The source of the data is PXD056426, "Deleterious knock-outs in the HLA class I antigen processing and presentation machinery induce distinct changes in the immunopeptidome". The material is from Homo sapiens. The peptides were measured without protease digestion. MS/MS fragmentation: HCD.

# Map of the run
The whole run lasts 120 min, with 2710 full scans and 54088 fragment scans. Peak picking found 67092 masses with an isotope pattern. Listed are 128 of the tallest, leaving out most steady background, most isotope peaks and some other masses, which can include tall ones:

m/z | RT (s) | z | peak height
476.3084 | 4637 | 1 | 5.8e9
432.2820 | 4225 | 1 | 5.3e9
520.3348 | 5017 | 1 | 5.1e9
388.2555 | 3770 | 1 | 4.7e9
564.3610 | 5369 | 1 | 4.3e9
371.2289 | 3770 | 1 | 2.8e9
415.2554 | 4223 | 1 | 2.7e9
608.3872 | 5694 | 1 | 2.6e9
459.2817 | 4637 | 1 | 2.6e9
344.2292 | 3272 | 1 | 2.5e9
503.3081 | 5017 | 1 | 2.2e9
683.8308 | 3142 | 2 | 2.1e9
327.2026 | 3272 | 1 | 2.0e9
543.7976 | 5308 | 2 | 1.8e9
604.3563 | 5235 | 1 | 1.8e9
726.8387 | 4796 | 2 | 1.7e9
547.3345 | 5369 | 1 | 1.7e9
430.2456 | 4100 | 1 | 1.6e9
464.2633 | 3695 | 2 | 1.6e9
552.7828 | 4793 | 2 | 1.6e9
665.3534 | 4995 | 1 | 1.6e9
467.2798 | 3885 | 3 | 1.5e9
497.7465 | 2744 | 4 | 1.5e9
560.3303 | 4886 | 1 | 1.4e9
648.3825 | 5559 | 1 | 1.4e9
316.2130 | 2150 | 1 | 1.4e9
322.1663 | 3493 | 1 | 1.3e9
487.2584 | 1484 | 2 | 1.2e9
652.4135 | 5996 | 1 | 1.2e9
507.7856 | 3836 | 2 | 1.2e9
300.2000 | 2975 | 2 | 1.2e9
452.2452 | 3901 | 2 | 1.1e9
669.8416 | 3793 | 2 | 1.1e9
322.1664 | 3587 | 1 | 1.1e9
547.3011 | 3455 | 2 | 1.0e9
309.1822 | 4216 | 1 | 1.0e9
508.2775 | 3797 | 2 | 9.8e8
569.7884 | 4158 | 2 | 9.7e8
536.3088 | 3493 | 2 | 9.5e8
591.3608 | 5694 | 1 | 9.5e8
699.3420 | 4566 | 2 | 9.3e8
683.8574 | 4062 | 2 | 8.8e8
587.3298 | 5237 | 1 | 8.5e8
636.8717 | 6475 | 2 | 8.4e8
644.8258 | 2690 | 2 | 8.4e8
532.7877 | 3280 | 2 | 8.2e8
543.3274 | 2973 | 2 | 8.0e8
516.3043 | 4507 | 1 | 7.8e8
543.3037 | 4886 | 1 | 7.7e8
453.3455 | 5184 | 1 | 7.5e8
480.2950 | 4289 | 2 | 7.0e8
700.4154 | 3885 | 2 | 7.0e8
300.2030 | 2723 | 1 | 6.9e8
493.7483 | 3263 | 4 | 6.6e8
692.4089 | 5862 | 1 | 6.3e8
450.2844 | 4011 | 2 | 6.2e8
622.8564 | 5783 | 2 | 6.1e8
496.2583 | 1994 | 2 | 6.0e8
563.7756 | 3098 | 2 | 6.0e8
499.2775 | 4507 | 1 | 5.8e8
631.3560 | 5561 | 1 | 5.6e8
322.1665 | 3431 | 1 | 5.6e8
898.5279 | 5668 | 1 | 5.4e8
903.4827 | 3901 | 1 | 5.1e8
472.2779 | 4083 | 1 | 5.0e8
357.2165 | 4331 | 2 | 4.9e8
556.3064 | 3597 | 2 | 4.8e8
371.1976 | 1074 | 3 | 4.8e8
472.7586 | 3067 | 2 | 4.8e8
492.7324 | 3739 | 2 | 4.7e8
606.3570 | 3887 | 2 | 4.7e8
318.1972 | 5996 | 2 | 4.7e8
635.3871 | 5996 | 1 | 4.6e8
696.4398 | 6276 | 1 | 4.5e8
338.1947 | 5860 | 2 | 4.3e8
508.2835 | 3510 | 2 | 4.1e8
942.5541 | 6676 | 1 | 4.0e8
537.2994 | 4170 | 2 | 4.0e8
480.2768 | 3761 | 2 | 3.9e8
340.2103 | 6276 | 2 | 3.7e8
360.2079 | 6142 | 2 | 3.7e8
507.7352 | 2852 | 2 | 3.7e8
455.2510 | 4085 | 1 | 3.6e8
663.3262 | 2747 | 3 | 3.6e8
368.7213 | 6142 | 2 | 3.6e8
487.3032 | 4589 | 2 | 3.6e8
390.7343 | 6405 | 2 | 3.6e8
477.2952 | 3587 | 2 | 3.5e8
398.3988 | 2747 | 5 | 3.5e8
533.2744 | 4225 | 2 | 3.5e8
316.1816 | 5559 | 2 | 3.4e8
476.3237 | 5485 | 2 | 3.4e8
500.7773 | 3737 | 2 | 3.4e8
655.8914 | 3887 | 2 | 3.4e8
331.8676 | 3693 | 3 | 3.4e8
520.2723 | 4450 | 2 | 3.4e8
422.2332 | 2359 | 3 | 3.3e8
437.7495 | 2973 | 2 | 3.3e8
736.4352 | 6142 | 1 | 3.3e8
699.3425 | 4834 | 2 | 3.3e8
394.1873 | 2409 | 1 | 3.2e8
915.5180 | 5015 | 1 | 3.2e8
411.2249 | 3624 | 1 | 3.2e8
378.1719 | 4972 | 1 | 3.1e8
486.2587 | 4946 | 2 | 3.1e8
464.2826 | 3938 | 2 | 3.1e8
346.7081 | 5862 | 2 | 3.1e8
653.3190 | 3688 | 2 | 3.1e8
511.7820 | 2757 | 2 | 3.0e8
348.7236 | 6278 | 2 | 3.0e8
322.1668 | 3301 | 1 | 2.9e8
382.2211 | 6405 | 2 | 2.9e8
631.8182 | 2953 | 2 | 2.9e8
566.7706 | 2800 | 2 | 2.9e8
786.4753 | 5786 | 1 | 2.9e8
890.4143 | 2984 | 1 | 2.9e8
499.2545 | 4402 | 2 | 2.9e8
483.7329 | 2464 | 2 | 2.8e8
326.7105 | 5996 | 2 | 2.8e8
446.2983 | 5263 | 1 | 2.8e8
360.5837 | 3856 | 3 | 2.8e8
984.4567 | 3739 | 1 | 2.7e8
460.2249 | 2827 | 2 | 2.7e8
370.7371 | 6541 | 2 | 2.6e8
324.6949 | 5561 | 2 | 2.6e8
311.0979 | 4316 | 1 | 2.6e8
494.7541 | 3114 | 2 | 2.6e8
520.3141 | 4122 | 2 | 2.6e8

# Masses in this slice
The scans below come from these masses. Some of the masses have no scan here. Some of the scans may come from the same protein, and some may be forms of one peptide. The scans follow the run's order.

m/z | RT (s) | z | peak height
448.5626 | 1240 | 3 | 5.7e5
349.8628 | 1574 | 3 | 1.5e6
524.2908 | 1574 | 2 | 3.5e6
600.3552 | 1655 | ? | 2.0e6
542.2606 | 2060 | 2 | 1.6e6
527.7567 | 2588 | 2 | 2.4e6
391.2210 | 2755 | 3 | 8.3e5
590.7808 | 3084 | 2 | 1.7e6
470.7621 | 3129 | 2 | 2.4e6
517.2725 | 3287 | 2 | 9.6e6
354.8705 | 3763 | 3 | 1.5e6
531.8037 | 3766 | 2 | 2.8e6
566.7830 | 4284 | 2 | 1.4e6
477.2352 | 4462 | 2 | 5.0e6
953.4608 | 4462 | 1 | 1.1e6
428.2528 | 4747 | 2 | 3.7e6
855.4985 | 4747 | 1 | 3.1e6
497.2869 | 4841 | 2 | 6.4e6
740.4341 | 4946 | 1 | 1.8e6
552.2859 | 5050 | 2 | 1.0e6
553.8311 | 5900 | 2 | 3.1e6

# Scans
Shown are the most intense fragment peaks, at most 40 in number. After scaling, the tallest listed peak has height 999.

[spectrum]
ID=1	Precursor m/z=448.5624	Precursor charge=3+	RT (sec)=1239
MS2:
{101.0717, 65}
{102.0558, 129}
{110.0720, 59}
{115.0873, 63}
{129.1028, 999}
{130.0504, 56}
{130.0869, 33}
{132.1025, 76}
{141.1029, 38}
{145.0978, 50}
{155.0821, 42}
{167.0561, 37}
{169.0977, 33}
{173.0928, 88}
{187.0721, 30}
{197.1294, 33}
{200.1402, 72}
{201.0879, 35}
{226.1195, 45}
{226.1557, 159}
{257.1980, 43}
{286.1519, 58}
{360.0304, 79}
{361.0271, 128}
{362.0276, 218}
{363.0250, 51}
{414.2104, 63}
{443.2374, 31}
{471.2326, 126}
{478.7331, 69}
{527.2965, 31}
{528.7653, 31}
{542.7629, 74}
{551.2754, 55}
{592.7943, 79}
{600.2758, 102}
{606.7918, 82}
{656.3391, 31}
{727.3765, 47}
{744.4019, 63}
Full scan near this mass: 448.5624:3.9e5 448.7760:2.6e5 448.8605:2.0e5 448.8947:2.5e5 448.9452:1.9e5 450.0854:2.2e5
Fragment ions:
  132.1025 y1
  744.4019 y6
  286.1519 b2
  414.2104 b3
  471.2326 b4
  600.2758 b5
  478.7331 b8(2+)
  542.7629 b9(2+)
  606.7918 b10(2+)
  527.2965 y4-NH3
  656.3391 y5-NH3
  727.3765 y6-NH3
  443.2374 a4
  101.0717 Q immonium
  102.0558 E immonium
Hits:
1. REQGEAERQQL | high, 99%
Protein: Coiled-coil alpha-helical rod protein 1 (CCHCR1, Q8TD31)

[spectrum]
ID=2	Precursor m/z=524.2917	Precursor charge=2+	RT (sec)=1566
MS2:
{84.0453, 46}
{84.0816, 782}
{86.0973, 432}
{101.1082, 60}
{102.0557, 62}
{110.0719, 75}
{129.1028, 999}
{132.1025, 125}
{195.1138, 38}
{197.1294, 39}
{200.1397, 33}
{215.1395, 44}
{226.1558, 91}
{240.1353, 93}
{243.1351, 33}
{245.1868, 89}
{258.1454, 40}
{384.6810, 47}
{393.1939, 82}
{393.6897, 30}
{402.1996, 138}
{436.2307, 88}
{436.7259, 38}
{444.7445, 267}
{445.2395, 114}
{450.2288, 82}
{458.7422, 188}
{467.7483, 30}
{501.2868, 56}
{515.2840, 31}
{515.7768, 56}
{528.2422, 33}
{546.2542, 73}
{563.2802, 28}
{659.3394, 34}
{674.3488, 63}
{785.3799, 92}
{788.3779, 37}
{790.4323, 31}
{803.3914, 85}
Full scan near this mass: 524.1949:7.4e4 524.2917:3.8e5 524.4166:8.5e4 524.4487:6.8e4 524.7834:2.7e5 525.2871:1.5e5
Fragment ions:
  132.1025 y1
  245.1868 y2
  790.4323 y7
  258.1454 b2
  546.2542 b5
  674.3488 b6
  803.3914 b7
  402.1996 b7(2+)
  458.7422 b8(2+)
  240.1353 b2-H2O
  528.2422 b5-H2O
  785.3799 b7-H2O
  393.1939 b7-H2O(2+)
  393.6897 b7-NH3(2+)
  450.2288 b8-NH3(2+)
  101.1082 a1
  515.2840 precursor-H2O(2+)
  515.7768 precursor-NH3(2+)
  84.0453 E-H2O immonium
  84.0816 K-NH3 immonium
  86.0973 L/I immonium
  102.0557 E immonium
Hits:
1. KENSSKEIL | high, 99%
Protein: Kinesin-like protein KIF15 (KIF15, Q9NS87)

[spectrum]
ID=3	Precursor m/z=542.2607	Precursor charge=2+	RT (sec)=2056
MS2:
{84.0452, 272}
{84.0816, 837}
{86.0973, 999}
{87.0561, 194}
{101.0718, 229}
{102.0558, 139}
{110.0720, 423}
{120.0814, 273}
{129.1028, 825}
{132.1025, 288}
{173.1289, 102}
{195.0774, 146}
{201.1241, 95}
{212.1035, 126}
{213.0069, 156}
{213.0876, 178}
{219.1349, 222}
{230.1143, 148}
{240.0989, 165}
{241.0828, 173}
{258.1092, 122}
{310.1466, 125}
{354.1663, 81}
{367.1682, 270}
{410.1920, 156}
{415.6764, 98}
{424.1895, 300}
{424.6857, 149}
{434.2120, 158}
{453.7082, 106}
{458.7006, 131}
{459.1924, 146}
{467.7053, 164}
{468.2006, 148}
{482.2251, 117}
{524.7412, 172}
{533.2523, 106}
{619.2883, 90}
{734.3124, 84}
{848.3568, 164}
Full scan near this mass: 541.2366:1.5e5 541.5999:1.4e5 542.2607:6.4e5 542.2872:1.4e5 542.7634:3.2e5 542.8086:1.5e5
Fragment ions:
  132.1025 y1
  219.1349 y2
  258.1092 b2
  201.1241 y2-H2O
  240.0989 b2-H2O
  241.0828 b2-NH3
  354.1663 b3-NH3
  482.2251 b4-H2O
  619.2883 b5-H2O
  310.1466 b5-H2O(2+)
  734.3124 b6-NH3
  367.1682 b6-H2O(2+)
  848.3568 b7-NH3
  424.1895 b7-H2O(2+)
  424.6857 b7-NH3(2+)
  467.7053 b8-H2O(2+)
  468.2006 b8-NH3(2+)
  101.0718 a1
  230.1143 a2
  533.2523 precursor-H2O(2+)
  84.0452 E-H2O immonium
  86.0973 L/I immonium
  87.0561 N immonium
  102.0558 E immonium
  110.0720 H immonium
Hits:
1. QELEHNNSL | fairly high, 90%
Protein: PDZ domain-containing protein 8 (PDZD8, Q8NEN9)

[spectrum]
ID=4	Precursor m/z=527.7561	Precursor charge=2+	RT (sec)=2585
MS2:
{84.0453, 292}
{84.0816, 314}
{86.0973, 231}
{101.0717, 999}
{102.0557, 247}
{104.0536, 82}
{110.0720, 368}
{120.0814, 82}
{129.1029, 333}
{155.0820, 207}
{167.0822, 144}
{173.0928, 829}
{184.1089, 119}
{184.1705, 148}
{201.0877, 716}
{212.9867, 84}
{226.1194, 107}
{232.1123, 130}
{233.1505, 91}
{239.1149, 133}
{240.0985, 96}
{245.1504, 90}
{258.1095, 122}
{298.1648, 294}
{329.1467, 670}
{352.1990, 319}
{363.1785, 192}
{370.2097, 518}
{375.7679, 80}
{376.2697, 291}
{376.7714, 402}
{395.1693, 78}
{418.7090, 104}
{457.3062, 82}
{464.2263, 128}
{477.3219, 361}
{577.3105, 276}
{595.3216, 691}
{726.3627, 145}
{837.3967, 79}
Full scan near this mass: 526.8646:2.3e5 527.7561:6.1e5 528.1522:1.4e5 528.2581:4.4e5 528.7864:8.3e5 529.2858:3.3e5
Fragment ions:
  233.1505 y2
  370.2097 y3
  595.3216 y5
  298.1648 y5(2+)
  726.3627 y6
  201.0877 b2
  329.1467 b3
  352.1990 y3-H2O
  577.3105 y5-H2O
  837.3967 y7-NH3
  418.7090 y7-H2O(2+)
  173.0928 a2
  226.1194 int PQ
  239.1149 int HT
  240.0985 int EQ-H2O
  258.1095 int EQ
  363.1785 int PQH
  464.2263 int PQHT
  84.0453 E-H2O immonium
  86.0973 L/I immonium
  101.0717 Q immonium
  102.0557 E immonium
  104.0536 M immonium
  110.0720 H immonium
Hits:
1. AEQMPQHTL | high, 99%
Protein: Chromodomain-helicase-DNA-binding protein 9 (CHD9, Q3L8U1)

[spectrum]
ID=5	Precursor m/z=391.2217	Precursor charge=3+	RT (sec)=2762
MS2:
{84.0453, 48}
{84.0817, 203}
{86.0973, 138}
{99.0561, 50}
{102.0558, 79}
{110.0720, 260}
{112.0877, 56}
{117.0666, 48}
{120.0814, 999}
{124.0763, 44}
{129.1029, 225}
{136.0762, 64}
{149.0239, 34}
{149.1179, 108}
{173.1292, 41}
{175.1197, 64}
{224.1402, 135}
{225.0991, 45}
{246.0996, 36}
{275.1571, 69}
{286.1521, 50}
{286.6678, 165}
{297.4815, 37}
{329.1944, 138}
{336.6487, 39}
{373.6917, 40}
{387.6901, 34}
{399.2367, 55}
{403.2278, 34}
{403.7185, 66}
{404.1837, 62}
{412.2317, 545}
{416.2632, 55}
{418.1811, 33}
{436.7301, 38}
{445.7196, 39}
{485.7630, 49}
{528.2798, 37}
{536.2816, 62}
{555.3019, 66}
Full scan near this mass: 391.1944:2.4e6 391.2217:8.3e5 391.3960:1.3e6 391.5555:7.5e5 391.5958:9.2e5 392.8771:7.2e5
Fragment ions:
  416.2632 y3
  286.1521 b2
  399.2367 b3
  528.2798 b4
  84.0453 E-H2O immonium
  86.0973 L/I immonium
  102.0558 E immonium
  112.0877 R-NH3 immonium
Hits:
1. RELEEVQRL | fairly high, 90%
Protein: Coiled-coil alpha-helical rod protein 1 (CCHCR1, Q8TD31)

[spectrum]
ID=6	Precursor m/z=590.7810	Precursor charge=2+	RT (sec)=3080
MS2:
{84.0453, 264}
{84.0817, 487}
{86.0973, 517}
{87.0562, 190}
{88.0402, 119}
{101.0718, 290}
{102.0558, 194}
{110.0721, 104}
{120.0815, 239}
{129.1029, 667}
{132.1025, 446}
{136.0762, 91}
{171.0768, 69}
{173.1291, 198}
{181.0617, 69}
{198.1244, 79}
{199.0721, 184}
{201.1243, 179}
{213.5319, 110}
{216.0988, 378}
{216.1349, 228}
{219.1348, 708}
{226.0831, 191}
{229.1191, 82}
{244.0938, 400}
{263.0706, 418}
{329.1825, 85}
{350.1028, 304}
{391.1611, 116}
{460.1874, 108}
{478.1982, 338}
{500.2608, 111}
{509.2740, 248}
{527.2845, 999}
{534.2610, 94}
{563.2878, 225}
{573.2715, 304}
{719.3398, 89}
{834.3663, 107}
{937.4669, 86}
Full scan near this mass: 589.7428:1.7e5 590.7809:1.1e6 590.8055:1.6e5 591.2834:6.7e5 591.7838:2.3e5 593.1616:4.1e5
Fragment ions:
  132.1025 y1
  219.1348 y2
  937.4669 y8
  244.0938 b2
  391.1611 b3
  834.3663 b7
  201.1243 y2-H2O
  329.1825 y3-H2O
  226.0831 b2-H2O
  87.0562 a1
  216.0988 a2
  84.0453 E-H2O immonium
  84.0817 K-NH3 immonium
  86.0973 L/I immonium
  88.0402 D immonium
  101.0718 Q immonium
  102.0558 E immonium
  120.0815 F immonium
Hits:
1. NEFKDEAQSL | high, 99%
Protein: PDZ domain-containing protein 8 (PDZD8, Q8NEN9)

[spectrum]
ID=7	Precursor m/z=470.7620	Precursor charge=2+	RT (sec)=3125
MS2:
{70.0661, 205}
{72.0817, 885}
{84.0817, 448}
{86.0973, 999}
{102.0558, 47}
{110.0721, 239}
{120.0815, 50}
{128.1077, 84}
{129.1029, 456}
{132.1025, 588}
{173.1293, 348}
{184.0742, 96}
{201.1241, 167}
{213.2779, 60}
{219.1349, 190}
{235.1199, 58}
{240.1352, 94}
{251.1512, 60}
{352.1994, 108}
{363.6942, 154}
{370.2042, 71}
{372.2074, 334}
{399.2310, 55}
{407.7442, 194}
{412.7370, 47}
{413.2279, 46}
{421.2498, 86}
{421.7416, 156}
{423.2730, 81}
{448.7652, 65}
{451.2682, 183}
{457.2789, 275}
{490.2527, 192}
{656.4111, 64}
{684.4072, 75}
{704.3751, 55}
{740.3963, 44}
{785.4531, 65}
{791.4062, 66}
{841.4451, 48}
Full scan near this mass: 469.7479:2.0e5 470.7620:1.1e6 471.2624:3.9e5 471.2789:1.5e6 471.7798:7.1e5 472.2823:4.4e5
Fragment ions:
  132.1025 y1
  219.1349 y2
  490.2527 y5
  740.3963 y7
  841.4451 y8
  201.1241 b2
  451.2682 b4
  704.3751 b7-H2O
  791.4062 b8-H2O
  173.1293 a2
  423.2730 a4
  235.1199 int HP
  251.1512 int IH
  352.1994 int TIH
  70.0661 P immonium
  72.0817 V immonium
  86.0973 L/I immonium
  110.0721 H immonium
Hits:
1. VTIHPSSSL | high, 99%
Protein: Glucocorticoid modulatory element-binding protein 1 (GMEB1, Q9Y692)

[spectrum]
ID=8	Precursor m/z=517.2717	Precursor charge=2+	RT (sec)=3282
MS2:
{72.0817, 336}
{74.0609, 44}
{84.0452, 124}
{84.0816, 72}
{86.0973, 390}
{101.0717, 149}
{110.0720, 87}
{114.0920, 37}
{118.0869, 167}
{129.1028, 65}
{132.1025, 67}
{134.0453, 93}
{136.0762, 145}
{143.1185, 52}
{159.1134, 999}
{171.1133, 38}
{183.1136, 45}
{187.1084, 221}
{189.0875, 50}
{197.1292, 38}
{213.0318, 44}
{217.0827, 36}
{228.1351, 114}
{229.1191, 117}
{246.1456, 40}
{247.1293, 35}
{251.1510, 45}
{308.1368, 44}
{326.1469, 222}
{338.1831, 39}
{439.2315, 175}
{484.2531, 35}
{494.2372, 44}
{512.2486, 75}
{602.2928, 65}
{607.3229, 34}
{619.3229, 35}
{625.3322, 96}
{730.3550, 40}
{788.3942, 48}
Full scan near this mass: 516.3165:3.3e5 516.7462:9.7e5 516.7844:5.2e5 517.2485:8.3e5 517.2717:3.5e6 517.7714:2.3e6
Fragment ions:
  118.0869 y1
  246.1456 y2
  187.1084 b2
  512.2486 b5
  625.3322 b6
  788.3942 b7
  228.1351 y2-H2O
  229.1191 y2-NH3
  494.2372 b5-H2O
  607.3229 b6-H2O
  159.1134 a2
  484.2531 a5
  189.0875 int TS
  251.1510 int HI
  308.1368 int TSH-H2O
  326.1469 int TSH
  338.1831 int SHI
  439.2315 int TSHI
  72.0817 V immonium
  74.0609 T immonium
  84.0452 Q-NH3 immonium
  86.0973 L/I immonium
  101.0717 Q immonium
  110.0720 H immonium
  136.0762 Y immonium
Hits:
1. SVTSHIYQV | high, 98%
Protein: Lysine-specific demethylase 4B (KDM4B, O94953)

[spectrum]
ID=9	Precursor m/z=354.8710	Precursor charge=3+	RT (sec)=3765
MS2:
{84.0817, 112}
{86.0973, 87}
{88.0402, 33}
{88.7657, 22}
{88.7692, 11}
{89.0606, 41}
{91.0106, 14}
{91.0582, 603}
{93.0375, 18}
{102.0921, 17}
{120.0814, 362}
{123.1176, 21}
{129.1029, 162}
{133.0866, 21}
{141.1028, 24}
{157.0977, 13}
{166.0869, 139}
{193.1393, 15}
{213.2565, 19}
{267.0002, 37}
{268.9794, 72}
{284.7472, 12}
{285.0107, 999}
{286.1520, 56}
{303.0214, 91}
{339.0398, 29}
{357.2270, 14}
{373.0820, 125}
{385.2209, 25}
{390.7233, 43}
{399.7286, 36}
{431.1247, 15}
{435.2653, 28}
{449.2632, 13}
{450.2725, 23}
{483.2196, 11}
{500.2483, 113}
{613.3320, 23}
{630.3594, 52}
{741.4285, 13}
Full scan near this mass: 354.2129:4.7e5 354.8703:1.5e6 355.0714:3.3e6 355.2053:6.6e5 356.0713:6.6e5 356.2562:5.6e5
Fragment ions:
  166.0869 y1
  450.2725 y4
  286.1520 b2
  385.2209 b3
  500.2483 b4
  613.3320 b5
  741.4285 b6
  399.7286 b7(2+)
  449.2632 b8(2+)
  483.2196 b4-NH3
  390.7233 b7-H2O(2+)
  357.2270 a3
  84.0817 K-NH3 immonium
  86.0973 L/I immonium
  88.0402 D immonium
  120.0814 F immonium
Hits:
1. REVDIKGVF | high, 99%
Protein: Sorbitol dehydrogenase (SORD, Q00796)

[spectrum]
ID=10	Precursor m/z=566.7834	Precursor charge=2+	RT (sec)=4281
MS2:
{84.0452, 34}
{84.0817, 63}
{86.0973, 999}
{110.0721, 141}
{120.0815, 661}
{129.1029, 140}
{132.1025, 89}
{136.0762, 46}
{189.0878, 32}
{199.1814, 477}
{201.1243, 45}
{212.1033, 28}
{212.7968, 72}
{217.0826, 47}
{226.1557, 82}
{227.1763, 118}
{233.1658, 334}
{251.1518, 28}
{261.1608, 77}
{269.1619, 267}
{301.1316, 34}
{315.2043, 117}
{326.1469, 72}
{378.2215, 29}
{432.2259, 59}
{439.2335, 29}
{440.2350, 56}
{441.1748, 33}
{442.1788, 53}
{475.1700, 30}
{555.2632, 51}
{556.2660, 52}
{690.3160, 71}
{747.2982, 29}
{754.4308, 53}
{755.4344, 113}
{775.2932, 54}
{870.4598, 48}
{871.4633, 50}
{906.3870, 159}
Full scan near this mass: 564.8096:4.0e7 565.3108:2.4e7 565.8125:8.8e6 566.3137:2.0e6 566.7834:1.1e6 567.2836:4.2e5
Fragment ions:
  132.1025 y1
  269.1619 y2
  432.2259 y3
  690.3160 y5
  906.3870 y7
  227.1763 b2
  251.1518 y2-H2O
  199.1814 a2
  189.0878 int SE-CO
  201.1243 int LS
  217.0826 int SE
  301.1316 int YH
  475.1700 int SEEE
  84.0452 E-H2O immonium
  86.0973 L/I immonium
  110.0721 H immonium
  136.0762 Y immonium
Hits:
1. LLSEEEYHL | high, 99%
Protein: Cytoskeleton-associated protein 5 (CKAP5, Q14008)

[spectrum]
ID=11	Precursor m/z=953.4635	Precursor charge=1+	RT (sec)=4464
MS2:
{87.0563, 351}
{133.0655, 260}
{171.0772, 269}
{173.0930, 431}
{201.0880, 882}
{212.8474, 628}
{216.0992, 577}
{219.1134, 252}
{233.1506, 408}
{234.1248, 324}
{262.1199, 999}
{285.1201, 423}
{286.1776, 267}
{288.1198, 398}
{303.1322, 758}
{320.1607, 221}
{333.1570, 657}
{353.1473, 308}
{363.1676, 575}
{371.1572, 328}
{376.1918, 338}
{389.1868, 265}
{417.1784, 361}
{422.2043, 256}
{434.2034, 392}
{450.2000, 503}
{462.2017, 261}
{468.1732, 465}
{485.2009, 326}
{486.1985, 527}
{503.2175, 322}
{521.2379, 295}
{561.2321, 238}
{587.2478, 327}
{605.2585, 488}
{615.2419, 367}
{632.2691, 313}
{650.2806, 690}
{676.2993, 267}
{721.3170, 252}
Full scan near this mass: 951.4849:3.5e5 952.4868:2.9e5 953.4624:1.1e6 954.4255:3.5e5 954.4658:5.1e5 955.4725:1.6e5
Fragment ions:
  233.1506 y2
  201.0880 b2
  288.1198 b3
  650.2806 b6
  721.3170 b7
  286.1776 y3-H2O
  371.1572 b4-H2O
  485.2009 b5-H2O
  632.2691 b6-H2O
  173.0930 a2
  285.1201 int STN-H2O
  303.1322 int STN
  320.1607 int FAT
  333.1570 int NFA
  363.1676 int TNF
  434.2034 int TNFA
  450.2000 int STNF
  87.0563 N immonium
Hits:
1. AESTNFATL | high, 99%
Protein: Lysine-specific demethylase 4B (KDM4B, O94953)

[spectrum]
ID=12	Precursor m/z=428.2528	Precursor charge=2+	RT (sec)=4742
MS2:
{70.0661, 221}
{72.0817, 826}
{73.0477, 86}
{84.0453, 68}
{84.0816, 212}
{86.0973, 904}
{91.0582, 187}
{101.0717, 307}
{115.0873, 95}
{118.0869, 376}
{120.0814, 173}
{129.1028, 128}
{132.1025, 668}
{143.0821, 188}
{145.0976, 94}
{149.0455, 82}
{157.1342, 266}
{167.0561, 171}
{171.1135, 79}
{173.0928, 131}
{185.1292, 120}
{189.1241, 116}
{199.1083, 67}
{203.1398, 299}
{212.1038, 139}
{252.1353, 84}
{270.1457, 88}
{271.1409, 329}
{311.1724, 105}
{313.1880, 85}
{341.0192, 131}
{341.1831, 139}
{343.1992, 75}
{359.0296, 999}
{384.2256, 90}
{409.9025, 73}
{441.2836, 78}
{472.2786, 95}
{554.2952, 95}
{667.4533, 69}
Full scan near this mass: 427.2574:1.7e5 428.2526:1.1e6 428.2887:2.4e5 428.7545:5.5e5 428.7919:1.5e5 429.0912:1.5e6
Fragment ions:
  132.1025 y1
  203.1398 y2
  472.2786 y5
  143.0821 b2
  271.1409 b3
  384.2256 b4
  185.1292 y2-H2O
  115.0873 a2
  252.1353 int PTA-H2O
  270.1457 int PTA
  313.1880 int AQI
  341.1831 int PTAA
  70.0661 P immonium
  84.0453 Q-NH3 immonium
  86.0973 L/I immonium
  101.0717 Q immonium
Hits:
1. AAQIPTAAL | high, 99%
Protein: Myocardin-related transcription factor B (MRTFB, Q9ULH7)

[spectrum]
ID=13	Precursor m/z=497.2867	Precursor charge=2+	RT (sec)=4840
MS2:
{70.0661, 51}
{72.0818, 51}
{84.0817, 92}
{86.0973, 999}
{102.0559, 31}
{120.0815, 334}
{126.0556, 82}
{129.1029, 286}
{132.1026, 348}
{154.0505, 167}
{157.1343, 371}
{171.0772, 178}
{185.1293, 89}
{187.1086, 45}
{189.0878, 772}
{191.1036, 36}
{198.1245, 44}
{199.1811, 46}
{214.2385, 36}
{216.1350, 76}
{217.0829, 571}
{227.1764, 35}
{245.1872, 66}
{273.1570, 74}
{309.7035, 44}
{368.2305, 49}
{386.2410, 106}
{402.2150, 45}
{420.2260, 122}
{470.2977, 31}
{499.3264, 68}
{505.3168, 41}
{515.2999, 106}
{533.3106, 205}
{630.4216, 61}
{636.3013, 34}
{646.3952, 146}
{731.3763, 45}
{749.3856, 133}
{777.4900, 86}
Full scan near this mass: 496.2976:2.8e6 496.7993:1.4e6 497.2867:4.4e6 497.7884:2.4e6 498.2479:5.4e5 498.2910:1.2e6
Fragment ions:
  132.1026 y1
  245.1872 y2
  630.4216 y6
  777.4900 y7
  217.0829 b2
  636.3013 b6
  749.3856 b7
  227.1764 y2-H2O
  731.3763 b7-H2O
  189.0878 a2
  198.1245 int SK-H2O
  216.1350 int SK
  273.1570 int GSK
  386.2410 int GSKI
  420.2260 int FGSK
  84.0817 K-NH3 immonium
  86.0973 L/I immonium
  102.0559 E immonium
  120.0815 F immonium
Hits:
1. SEFGSKIIL | high, 98%
Protein: Cytoskeleton-associated protein 5 (CKAP5, Q14008)

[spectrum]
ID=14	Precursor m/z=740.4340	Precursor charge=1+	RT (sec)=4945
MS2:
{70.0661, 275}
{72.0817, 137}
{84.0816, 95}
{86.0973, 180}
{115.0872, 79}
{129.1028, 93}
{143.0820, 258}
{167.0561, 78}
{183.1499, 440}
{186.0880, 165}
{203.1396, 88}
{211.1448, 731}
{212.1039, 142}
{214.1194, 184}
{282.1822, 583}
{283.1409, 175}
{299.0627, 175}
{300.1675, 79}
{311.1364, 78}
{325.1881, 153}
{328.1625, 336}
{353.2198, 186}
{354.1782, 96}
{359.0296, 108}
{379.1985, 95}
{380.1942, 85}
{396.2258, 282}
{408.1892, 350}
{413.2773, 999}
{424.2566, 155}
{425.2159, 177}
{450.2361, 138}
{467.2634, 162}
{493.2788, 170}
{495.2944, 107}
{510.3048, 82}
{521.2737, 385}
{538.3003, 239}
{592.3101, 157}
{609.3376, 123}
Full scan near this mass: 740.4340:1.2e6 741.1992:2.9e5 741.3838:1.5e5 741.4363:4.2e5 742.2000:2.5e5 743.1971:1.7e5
Fragment ions:
  203.1396 y2
  413.2773 y4
  143.0820 b2
  214.1194 b3
  328.1625 b4
  425.2159 b5
  538.3003 b6
  609.3376 b7
  311.1364 b4-NH3
  408.1892 b5-NH3
  521.2737 b6-NH3
  592.3101 b7-NH3
  115.0872 a2
  300.1675 a4
  510.3048 a6
  183.1499 int PL-CO
  186.0880 int AN
  211.1448 int PL
  212.1039 int NP
  282.1822 int PLA
  283.1409 int ANP
  325.1881 int NPL
  354.1782 int AANP
  396.2258 int ANPL
  70.0661 P immonium
  86.0973 L/I immonium
Hits:
1. AAANPLAL | high, 98%
Protein: Chromodomain-helicase-DNA-binding protein 9 (CHD9, Q3L8U1)

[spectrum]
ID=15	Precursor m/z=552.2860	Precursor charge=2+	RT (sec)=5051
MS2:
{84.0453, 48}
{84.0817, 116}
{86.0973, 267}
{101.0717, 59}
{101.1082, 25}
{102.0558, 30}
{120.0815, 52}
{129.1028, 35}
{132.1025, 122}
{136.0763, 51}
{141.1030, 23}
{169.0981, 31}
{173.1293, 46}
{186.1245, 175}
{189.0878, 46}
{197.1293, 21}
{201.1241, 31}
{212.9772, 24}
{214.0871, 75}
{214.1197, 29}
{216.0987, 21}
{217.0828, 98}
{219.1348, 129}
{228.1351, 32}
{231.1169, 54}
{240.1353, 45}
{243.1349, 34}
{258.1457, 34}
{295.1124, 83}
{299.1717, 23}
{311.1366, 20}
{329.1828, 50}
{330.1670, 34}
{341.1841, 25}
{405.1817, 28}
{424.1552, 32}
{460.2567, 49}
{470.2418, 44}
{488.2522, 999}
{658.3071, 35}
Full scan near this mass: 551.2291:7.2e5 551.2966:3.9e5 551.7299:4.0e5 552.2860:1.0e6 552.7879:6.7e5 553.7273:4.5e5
Fragment ions:
  132.1025 y1
  219.1348 y2
  217.0828 b2
  330.1670 b3
  658.3071 b6
  201.1241 y2-H2O
  329.1828 y3-H2O
  189.0878 a2
  299.1717 int QAV
  84.0453 E-H2O immonium
  86.0973 L/I immonium
  101.0717 Q immonium
  102.0558 E immonium
Hits:
1. SEIEQAVQSL | high, 99%
Protein: Actin-related protein 2/3 complex subunit 5-like protein (ARPC5L, Q9BPX5)

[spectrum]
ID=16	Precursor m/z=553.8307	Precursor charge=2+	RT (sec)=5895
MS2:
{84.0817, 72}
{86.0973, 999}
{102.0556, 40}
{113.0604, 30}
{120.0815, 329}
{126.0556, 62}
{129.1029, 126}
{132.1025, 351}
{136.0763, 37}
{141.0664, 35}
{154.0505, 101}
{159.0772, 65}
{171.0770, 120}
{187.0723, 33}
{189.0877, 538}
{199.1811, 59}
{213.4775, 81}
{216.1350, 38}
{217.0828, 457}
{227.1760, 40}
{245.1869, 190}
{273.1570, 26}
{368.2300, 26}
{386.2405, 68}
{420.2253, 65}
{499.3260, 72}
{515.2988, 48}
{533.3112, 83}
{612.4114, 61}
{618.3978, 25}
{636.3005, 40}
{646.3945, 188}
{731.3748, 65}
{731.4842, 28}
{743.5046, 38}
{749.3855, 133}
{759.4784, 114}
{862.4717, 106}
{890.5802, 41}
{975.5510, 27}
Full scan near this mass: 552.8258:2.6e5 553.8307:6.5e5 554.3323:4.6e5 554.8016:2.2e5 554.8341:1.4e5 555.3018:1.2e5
Compared with scan 13, the neutral mass is about 113.09 Da heavier. Shared peaks include that scan's b2, b6, b7, y1 and y2. Shifted by that mass: that scan's y6 to 743.5046 (y7 here), y7 to 890.5802 (y8 here).
Fragment ions:
  132.1025 y1
  245.1869 y2
  743.5046 y7
  890.5802 y8
  217.0828 b2
  636.3005 b6
  749.3855 b7
  862.4717 b8
  975.5510 b9
  227.1760 y2-H2O
  731.3748 b7-H2O
  189.0877 a2
  216.1350 int SK
  273.1570 int GSK
  386.2405 int GSKI
  420.2253 int FGSK
  84.0817 K-NH3 immonium
  86.0973 L/I immonium
  102.0556 E immonium
  120.0815 F immonium
Hits:
1. SEFGSKIILL | high, 99%
Protein: Cytoskeleton-associated protein 5 (CKAP5, Q14008)

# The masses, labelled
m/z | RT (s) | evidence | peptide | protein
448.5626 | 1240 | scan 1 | REQGEAERQQL | CCHCR1
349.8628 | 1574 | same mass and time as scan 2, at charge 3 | KENSSKEIL | KIF15
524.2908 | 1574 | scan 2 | KENSSKEIL | KIF15
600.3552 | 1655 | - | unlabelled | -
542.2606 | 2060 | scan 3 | QELEHNNSL | PDZD8
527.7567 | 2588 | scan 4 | AEQMPQHTL | CHD9
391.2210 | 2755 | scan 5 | RELEEVQRL | CCHCR1
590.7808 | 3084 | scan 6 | NEFKDEAQSL | PDZD8
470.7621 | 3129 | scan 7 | VTIHPSSSL | GMEB1
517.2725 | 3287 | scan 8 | SVTSHIYQV | KDM4B
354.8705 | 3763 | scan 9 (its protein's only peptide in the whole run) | REVDIKGVF | SORD (rests on one peptide)
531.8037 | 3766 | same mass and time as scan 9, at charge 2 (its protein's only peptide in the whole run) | REVDIKGVF | SORD (rests on one peptide)
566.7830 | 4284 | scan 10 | LLSEEEYHL | CKAP5
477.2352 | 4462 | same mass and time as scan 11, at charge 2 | AESTNFATL | KDM4B
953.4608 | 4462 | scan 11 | AESTNFATL | KDM4B
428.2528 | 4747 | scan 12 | AAQIPTAAL | MRTFB
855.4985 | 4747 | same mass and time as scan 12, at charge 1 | AAQIPTAAL | MRTFB
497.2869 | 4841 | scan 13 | SEFGSKIIL | CKAP5
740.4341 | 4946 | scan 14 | AAANPLAL | CHD9
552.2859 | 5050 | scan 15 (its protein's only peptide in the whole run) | SEIEQAVQSL | ARPC5L (rests on one peptide)
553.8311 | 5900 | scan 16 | SEFGSKIILL | CKAP5

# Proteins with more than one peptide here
- Scans 1 and 5: 2 peptides of Coiled-coil alpha-helical rod protein 1 (CCHCR1, Q8TD31). These scans cover residues 166-174 and 534-544 of its 782 residues.
- Scans 3 and 6: 2 peptides of PDZ domain-containing protein 8 (PDZD8, Q8NEN9). These scans cover residues 509-518 and 1049-1057 of its 1154 residues.
- Scans 4 and 14: 2 peptides of Chromodomain-helicase-DNA-binding protein 9 (CHD9, Q3L8U1). These scans cover residues 618-626 and 2786-2793 of its 2897 residues.
- Scans 8 and 11: 2 peptides of Lysine-specific demethylase 4B (KDM4B, O94953). These scans cover residues 287-295 and 1000-1008 of its 1096 residues.
- Scans 10, 13 and 16: 3 peptides of Cytoskeleton-associated protein 5 (CKAP5, Q14008). These scans cover residues 153-162 and 1274-1282 of its 2032 residues.